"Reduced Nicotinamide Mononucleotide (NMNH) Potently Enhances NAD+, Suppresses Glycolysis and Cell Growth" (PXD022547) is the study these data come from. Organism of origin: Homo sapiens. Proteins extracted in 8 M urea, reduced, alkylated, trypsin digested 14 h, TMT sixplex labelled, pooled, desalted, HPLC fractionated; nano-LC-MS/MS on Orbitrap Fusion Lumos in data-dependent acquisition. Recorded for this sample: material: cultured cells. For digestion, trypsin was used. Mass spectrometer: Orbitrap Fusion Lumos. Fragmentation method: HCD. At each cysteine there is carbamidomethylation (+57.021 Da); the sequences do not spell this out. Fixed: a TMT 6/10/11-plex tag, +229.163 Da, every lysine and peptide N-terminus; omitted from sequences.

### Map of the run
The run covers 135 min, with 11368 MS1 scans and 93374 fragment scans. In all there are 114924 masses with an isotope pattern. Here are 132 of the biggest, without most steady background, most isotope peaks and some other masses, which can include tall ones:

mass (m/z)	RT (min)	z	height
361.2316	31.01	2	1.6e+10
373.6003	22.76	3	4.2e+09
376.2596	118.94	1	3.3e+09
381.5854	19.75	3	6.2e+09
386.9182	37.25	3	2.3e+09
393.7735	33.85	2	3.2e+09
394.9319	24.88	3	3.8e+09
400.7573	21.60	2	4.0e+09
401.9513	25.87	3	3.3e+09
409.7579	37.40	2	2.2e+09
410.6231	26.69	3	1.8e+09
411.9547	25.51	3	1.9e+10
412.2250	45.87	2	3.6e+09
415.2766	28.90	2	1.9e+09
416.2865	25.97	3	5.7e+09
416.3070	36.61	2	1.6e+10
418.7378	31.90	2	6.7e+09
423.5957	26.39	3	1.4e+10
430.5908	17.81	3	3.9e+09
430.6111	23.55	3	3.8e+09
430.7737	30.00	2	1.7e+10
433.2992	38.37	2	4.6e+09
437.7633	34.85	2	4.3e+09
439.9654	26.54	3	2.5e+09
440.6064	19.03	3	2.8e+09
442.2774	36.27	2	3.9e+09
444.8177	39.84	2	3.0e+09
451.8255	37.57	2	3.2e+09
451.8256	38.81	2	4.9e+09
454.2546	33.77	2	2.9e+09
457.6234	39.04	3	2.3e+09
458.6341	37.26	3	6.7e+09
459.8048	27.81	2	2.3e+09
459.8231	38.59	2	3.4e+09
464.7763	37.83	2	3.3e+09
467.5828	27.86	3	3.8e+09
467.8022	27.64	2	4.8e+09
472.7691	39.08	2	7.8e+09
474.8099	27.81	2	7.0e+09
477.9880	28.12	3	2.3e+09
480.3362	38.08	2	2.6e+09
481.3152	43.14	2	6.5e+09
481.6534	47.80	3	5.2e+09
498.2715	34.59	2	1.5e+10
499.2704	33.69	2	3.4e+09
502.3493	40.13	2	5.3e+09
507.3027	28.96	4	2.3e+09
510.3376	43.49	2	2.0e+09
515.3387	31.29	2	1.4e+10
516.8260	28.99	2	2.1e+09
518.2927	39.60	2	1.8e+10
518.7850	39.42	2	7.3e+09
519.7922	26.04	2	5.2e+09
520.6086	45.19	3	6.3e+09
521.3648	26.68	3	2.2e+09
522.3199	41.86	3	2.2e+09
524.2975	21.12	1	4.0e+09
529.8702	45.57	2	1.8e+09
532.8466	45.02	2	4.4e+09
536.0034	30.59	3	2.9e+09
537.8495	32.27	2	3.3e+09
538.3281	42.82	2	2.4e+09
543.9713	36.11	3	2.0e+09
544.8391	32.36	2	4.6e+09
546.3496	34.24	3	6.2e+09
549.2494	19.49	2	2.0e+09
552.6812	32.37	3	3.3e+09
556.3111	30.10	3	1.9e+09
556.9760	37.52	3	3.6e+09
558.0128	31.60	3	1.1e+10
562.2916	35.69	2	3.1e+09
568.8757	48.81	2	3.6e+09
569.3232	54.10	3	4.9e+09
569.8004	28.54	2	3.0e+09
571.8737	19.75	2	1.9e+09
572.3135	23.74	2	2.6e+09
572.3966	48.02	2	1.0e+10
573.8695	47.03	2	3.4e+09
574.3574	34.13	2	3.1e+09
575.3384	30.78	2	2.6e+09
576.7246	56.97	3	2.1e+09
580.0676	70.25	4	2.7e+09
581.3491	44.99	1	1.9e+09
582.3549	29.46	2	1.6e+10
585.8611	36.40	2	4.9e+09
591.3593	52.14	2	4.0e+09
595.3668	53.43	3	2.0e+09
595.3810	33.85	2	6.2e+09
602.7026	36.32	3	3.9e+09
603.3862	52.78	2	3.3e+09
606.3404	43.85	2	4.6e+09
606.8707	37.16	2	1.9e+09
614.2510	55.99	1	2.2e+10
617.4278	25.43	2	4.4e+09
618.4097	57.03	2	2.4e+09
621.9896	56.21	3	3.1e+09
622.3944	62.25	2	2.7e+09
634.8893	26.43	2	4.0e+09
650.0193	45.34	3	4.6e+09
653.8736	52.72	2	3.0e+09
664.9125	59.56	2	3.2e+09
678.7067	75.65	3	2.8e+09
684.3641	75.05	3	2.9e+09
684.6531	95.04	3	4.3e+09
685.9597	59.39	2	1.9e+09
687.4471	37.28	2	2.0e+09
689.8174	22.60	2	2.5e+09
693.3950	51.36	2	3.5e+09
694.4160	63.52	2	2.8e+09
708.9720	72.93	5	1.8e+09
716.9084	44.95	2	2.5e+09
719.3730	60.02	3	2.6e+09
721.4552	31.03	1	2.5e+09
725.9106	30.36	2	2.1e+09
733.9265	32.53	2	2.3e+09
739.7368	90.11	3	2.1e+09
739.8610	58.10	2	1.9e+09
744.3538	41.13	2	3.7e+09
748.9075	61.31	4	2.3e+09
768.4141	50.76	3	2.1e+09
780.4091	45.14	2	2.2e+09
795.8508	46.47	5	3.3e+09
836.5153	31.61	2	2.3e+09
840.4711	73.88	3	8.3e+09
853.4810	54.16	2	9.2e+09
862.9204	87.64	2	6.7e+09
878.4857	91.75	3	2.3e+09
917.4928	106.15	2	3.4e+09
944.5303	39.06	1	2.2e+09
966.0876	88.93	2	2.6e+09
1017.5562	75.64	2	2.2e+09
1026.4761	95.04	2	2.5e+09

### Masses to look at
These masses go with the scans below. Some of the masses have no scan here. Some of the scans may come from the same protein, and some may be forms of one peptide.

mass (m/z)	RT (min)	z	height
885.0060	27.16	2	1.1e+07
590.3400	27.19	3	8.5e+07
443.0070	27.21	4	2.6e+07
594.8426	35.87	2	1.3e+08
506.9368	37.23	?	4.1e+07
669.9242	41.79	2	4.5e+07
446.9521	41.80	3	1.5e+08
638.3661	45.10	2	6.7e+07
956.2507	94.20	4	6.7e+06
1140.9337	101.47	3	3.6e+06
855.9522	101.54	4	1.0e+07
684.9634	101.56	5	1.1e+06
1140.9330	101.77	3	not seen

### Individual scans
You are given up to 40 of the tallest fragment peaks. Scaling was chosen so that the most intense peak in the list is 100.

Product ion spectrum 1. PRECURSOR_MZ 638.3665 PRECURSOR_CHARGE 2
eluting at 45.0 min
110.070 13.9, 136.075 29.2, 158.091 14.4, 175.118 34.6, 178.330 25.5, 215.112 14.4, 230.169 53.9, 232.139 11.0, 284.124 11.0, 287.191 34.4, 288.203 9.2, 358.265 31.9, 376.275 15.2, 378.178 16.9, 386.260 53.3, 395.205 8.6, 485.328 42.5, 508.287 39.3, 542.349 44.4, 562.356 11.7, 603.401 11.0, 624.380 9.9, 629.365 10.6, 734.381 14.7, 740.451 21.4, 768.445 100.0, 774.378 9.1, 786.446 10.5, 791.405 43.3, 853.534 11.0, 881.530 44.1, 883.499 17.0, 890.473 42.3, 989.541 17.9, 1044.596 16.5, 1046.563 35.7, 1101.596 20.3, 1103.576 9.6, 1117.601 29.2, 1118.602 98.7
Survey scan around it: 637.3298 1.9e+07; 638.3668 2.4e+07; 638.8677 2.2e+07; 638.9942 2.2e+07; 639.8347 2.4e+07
First choice: GVVGPELYGR (prob. 99%)
Interpreted peaks: 136.075: imm. Y, 158.091: y1-NH3, 175.118: y1, 215.112: y2-NH3, 230.169: whole tag, 232.139: y2, 284.124: int. GPE, 287.191: b1, 358.265: a2, 378.178: y3-NH3, 386.260: b2, 395.205: y3, 485.328: b3, 508.287: y4, 542.349: b4, 629.365: precursor-H2O^2+, 734.381: y6, 740.451: a6, 768.445: b6, 774.378: y7-NH3, 791.405: y7, 853.534: a7, 881.530: b7, 890.473: y8, 989.541: y9, 1044.596: b8

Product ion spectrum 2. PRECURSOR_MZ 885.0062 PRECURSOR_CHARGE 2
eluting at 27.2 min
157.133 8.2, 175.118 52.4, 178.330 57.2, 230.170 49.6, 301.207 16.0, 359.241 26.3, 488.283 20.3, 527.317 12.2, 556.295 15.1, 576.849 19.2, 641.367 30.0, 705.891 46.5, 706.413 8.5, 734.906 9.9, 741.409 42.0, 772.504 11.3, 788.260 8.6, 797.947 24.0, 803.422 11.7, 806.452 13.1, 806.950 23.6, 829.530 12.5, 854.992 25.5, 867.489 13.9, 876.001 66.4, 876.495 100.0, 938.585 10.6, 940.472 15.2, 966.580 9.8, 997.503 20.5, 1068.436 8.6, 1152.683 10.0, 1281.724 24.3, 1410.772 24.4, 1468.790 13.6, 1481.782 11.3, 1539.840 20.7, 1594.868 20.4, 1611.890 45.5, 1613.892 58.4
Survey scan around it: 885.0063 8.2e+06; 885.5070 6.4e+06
First choice: ANKGHSVEEALR (prob. 99%)
Interpreted peaks: 175.118: y1, 230.170: whole tag, 301.207: b1, 359.241: y3, 488.283: y4, 527.317: b6^2+, 576.849: b7^2+, 641.367: b8^2+, 705.891: b9^2+, 734.906: y11^2+, 741.409: b10^2+, 772.504: b3, 797.947: b11^2+, 803.422: y7, 829.530: b4, 876.001: precursor-H2O^2+, 876.495: precursor-NH3^2+, 938.585: a5, 940.472: y8, 966.580: b5, 997.503: y9, 1152.683: b7, 1281.724: b8, 1410.772: b9, 1468.790: y11, 1481.782: b10, 1594.868: b11

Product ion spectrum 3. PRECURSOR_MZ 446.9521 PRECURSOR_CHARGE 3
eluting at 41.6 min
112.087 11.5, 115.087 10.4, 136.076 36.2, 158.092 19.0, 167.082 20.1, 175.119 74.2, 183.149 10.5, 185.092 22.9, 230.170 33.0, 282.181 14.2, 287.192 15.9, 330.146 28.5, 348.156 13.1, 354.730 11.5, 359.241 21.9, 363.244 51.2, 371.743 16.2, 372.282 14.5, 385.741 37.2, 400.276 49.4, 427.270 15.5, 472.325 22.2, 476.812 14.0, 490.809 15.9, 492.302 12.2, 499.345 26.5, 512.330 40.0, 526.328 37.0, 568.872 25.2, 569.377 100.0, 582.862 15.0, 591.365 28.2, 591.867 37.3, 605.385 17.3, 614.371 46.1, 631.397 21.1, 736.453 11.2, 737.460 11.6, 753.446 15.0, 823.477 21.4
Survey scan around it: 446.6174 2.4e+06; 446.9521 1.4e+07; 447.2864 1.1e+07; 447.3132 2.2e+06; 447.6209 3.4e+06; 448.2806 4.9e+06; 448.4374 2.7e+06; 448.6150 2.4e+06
First choice: GLVDRPLALR (prob. 99%)
Interpreted peaks: 112.087: imm. R-NH3, 158.092: y1-NH3, 175.119: y1, 230.170: whole tag, 282.181: int. PLA, 287.192: b1, 354.730: y6-NH3^2+, 359.241: y3, 363.244: y6^2+, 372.282: a2, 385.741: b5^2+, 400.276: b2, 472.325: y4, 490.809: b7^2+, 499.345: b3, 526.328: b8^2+, 569.377: y5, 614.371: b4, 753.446: b5-NH3, 823.477: y7-NH3

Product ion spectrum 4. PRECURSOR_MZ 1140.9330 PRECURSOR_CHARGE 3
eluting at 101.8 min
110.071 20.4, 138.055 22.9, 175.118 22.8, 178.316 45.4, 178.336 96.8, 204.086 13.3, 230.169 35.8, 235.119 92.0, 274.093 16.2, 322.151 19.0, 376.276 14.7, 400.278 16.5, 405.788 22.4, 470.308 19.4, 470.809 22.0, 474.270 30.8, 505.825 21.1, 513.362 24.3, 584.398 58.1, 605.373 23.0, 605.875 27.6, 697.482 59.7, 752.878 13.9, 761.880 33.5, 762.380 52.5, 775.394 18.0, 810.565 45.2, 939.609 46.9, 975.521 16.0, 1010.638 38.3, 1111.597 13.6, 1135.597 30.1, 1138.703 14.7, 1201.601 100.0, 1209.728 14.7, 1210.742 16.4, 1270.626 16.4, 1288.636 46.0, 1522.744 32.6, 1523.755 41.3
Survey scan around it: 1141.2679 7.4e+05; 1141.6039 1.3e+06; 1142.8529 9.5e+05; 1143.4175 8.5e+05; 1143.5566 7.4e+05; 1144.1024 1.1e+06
First choice: VALALLEAQAATGTIMDPHSPESLSVDEAVR (prob. 99%)
Interpreted peaks: 110.071: imm. H, 175.118: y1, 230.169: whole tag, 235.119: int. PH, 322.151: int. PHS, 400.278: b2, 474.270: y4, 513.362: b3, 584.398: b4, 697.482: b5, 752.878: y14-H2O^2+, 761.880: y14^2+, 762.380: y14^2+ 13C, 775.394: y7, 810.565: b6, 939.609: b7, 975.521: y9, 1010.638: b8, 1138.703: b9, 1201.601: y11, 1209.728: b10, 1210.742: b10 13C, 1270.626: y12-H2O, 1288.636: y12, 1522.744: y14, 1523.755: y14 13C

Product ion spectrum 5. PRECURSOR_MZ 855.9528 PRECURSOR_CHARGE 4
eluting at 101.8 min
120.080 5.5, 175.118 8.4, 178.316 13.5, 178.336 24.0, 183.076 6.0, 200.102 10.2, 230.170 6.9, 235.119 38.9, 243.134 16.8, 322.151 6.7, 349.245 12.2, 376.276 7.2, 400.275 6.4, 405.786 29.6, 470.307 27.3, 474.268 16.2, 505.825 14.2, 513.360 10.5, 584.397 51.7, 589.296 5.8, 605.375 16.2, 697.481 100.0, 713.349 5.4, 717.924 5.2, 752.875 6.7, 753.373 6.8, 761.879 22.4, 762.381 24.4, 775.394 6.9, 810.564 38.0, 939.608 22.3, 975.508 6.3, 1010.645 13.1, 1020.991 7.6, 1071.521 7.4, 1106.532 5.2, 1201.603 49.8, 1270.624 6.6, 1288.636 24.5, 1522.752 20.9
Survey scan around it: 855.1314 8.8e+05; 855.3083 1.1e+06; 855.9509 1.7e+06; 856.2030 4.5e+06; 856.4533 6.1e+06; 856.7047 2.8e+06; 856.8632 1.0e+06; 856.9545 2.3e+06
The same neutral mass as scan 4, in a different charge state and at about the same time. Shared peaks include scan 4's y1, y4, y7, y9, y11, y12, y14 and y14^2+.
First choice: VALALLEAQAATGTIMDPHSPESLSVDEAVR (prob. 99%)
Interpreted peaks: 175.118: y1, 200.102: int. AQ, 230.170: whole tag, 235.119: int. PH, 243.134: int. LE, 322.151: int. PHS, 400.275: b2, 474.268: y4, 513.360: b3, 584.397: b4, 589.296: y5, 697.481: b5, 713.349: y13^2+, 752.875: y14-H2O^2+, 753.373: y14-NH3^2+, 761.879: y14^2+, 762.381: y14^2+ 13C, 775.394: y7, 810.564: b6, 939.608: b7, 975.508: y9, 1010.645: b8, 1106.532: y21^2+, 1201.603: y11, 1270.624: y12-H2O, 1288.636: y12, 1522.752: y14

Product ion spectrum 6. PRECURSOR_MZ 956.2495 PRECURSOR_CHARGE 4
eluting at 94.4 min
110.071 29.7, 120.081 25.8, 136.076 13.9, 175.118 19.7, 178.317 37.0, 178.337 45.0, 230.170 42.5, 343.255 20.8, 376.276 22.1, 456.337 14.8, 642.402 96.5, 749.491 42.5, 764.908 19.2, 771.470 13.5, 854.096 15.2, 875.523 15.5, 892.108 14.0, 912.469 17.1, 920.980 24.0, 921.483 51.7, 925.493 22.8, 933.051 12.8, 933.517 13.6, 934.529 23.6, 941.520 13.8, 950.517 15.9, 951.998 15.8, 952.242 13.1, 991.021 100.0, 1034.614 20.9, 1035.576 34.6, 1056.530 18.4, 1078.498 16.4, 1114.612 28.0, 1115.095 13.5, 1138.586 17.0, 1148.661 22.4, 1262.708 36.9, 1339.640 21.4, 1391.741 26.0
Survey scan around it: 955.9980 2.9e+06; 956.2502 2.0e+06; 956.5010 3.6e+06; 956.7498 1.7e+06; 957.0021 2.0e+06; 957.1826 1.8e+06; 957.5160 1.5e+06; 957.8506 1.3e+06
First choice: ILADPSDDTKGFFDPNTHENLTYLQLLER via the M+1 peak (prob. 98%)
Interpreted peaks: 110.071: imm. H, 120.081: imm. F, 136.076: imm. Y, 175.118: y1, 230.170: whole tag, 343.255: b1, 456.337: b2, 642.402: b4, 764.908: y12^2+, 771.470: y6, 912.469: y15-NH3^2+, 920.980: y15^2+, 921.483: y15^2+ 13C, 933.517: b13^2+, 934.529: y7, 941.520: b7, 991.021: b14^2+, 1035.576: y8, 1056.530: b8, 1138.586: b17-NH3^2+, 1148.661: y9, 1262.708: y10, 1391.741: y11

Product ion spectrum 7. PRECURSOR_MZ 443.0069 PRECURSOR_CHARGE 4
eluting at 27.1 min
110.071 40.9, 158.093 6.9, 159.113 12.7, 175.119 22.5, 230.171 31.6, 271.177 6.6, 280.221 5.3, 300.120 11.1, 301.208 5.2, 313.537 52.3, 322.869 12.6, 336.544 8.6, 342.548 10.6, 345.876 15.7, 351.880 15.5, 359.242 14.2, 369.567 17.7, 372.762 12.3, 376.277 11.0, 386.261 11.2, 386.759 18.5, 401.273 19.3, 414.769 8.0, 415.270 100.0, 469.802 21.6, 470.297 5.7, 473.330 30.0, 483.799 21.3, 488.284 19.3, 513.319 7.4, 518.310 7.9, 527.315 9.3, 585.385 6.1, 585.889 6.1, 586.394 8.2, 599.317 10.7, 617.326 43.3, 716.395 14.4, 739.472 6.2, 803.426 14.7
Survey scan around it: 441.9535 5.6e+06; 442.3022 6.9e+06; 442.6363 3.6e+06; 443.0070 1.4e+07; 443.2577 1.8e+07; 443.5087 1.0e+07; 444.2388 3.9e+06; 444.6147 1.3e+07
The same neutral mass as scan 2, in a different charge state and at about the same time. Recurring here: that scan's b1, b6^2+, y1, y3, y4 and y7.
First choice: ANKGHSVEEALR (prob. 99%)
Interpreted peaks: 110.071: imm. H, 158.093: y1-NH3, 175.119: y1, 230.171: whole tag, 271.177: y2-NH3, 301.208: b1, 322.869: b5^3+, 351.880: b6^3+, 359.242: y3, 386.759: b3^2+, 415.270: b4^2+, 483.799: b5^2+, 488.284: y4, 518.310: b6-H2O^2+, 527.315: b6^2+, 599.317: y5-H2O, 617.326: y5, 716.395: y6, 803.426: y7

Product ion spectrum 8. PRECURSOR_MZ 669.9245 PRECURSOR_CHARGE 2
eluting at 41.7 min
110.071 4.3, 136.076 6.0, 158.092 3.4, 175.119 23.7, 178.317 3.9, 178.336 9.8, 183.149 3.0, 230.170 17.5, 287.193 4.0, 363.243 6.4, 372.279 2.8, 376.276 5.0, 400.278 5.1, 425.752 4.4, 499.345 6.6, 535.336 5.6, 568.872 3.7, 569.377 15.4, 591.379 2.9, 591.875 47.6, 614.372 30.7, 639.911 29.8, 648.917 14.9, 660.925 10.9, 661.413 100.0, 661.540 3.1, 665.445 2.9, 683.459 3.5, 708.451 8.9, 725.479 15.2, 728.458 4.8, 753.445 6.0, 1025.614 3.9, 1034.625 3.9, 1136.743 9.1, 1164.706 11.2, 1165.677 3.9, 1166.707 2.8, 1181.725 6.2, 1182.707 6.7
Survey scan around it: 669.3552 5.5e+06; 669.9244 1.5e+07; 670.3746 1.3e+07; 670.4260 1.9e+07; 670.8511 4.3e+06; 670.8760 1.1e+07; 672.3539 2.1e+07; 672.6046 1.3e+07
Same neutral mass as scan 3, in a different charge state and at about the same time. Recurring here: scan 3's b1, b2, b3, b4, y1, y5 and y6^2+.
First choice: GLVDRPLALR (prob. 99%)
Interpreted peaks: 158.092: y1-NH3, 175.119: y1, 230.170: whole tag, 287.193: b1, 363.243: y6^2+, 372.279: a2, 400.278: b2, 425.752: b6-NH3^2+, 499.345: b3, 569.377: y5, 614.372: b4, 660.925: precursor-H2O^2+, 661.413: precursor-NH3^2+, 708.451: y6-NH3, 725.479: y6, 753.445: b5-NH3, 1034.625: b8-NH3

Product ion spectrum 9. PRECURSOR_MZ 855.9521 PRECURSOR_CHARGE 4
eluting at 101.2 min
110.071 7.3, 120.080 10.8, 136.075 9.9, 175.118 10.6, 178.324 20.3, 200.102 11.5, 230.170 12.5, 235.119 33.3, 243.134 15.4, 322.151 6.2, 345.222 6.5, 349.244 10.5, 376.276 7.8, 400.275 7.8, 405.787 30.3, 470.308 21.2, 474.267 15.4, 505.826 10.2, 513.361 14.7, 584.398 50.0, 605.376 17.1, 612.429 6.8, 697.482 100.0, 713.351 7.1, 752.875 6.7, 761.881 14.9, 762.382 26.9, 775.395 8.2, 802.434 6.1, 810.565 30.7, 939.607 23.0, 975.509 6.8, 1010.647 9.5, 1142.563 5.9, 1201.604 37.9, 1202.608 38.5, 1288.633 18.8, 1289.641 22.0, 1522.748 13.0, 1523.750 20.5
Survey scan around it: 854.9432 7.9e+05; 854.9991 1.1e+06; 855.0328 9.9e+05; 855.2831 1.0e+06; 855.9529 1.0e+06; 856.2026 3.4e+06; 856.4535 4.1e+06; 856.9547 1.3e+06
The same neutral mass as scan 4, at another charge. Shared peaks include that scan's y1, y4, y7, y9, y11, y12, y14 and y14^2+.
First choice: VALALLEAQAATGTIMDPHSPESLSVDEAVR (prob. 99%)
Interpreted peaks: 110.071: imm. H, 175.118: y1, 200.102: int. AQ, 230.170: whole tag, 235.119: int. PH, 243.134: int. LE, 322.151: int. PHS, 345.222: y3, 400.275: b2, 474.267: y4, 513.361: b3, 584.398: b4, 697.482: b5, 713.351: y13^2+, 752.875: y14-H2O^2+, 761.881: y14^2+, 762.382: y14^2+ 13C, 775.395: y7, 810.565: b6, 939.607: b7, 975.509: y9, 1010.647: b8, 1201.604: y11, 1202.608: y11 13C, 1288.633: y12, 1289.641: y12 13C, 1522.748: y14, 1523.750: y14 13C

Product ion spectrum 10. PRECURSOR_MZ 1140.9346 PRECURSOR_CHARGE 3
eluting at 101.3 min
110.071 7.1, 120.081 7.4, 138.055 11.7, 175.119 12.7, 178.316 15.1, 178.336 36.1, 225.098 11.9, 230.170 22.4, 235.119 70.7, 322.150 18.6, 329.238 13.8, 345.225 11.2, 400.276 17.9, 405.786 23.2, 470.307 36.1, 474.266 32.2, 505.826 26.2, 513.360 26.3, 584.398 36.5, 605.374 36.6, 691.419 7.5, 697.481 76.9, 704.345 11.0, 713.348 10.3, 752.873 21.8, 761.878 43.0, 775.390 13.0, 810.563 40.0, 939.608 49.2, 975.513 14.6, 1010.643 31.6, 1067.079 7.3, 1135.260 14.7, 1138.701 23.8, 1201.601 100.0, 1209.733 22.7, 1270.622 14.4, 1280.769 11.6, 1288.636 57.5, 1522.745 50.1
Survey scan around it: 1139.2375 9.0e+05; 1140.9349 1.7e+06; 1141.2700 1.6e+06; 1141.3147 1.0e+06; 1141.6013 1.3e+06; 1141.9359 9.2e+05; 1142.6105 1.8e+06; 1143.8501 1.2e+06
The same neutral mass as scan 5, in a different charge state and at about the same time. Shared peaks include that scan's y4, y7, y9, y11, y12, y13^2+, y14 and y14^2+.
First choice: VALALLEAQAATGTIMDPHSPESLSVDEAVR (prob. 99%)
Interpreted peaks: 110.071: imm. H, 175.119: y1, 225.098: int. HS, 230.170: whole tag, 235.119: int. PH, 322.150: int. PHS, 329.238: b1, 345.225: y3, 400.276: b2, 474.266: y4, 513.360: b3, 584.398: b4, 697.481: b5, 704.345: y13-H2O^2+, 713.348: y13^2+, 752.873: y14-H2O^2+, 761.878: y14^2+, 775.390: y7, 810.563: b6, 939.608: b7, 975.513: y9, 1010.643: b8, 1067.079: b19^2+, 1135.260: precursor-NH3^3+, 1138.701: b9, 1201.601: y11, 1209.733: b10, 1270.622: y12-H2O, 1280.769: b11, 1288.636: y12, 1522.745: y14

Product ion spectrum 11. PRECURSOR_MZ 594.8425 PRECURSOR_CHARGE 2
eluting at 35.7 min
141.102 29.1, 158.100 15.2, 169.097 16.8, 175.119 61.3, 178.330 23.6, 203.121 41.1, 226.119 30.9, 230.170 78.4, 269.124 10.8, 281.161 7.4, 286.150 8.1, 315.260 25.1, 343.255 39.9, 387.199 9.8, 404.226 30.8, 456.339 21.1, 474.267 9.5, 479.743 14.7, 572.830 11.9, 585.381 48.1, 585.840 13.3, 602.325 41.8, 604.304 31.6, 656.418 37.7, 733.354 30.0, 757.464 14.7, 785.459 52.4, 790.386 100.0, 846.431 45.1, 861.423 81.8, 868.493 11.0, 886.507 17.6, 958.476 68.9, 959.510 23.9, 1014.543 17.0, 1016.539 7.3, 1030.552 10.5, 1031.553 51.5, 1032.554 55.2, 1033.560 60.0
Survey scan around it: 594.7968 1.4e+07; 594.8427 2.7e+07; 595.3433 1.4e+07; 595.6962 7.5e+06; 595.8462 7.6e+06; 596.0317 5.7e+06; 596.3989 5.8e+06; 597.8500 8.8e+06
First choice: LLEAETQR (prob. 99%)
Interpreted peaks: 175.119: y1, 230.170: whole tag, 286.150: y2-NH3, 315.260: a1, 343.255: b1, 387.199: y3-NH3, 404.226: y3, 456.339: b2, 585.381: b3, 585.840: precursor-H2O^2+, 604.304: y5, 656.418: b4, 733.354: y6, 757.464: a5, 785.459: b5, 846.431: y7, 868.493: b6-H2O, 886.507: b6

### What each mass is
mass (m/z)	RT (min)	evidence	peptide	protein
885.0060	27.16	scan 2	ANKGHSVEEALR	EPPK1
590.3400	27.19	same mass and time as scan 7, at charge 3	ANKGHSVEEALR	EPPK1
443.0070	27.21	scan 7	ANKGHSVEEALR	EPPK1
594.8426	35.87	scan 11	LLEAETQR	EPPK1
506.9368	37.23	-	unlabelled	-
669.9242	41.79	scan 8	GLVDRPLALR	EPPK1
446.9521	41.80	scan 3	GLVDRPLALR	EPPK1
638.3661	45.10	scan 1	GVVGPELYGR	EPPK1
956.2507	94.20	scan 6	ILADPSDDTKGFFDPNTHENLTYLQLLER via the M+1 peak	EPPK1
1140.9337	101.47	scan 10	VALALLEAQAATGTIMDPHSPESLSVDEAVR	EPPK1
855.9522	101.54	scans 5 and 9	VALALLEAQAATGTIMDPHSPESLSVDEAVR	EPPK1
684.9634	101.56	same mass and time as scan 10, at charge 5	VALALLEAQAATGTIMDPHSPESLSVDEAVR	EPPK1
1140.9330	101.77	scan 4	VALALLEAQAATGTIMDPHSPESLSVDEAVR	EPPK1

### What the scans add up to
- Scans 1, 2, 3, 4, 5, 6, 7, 8, 9, 10 and 11: 6 peptides of Epiplakin (EPPK1, P58107). These scans cover residues 384-393, 658-669, 867-874, 959-989, 991-1000 and 1717-1745 of its 5088 residues.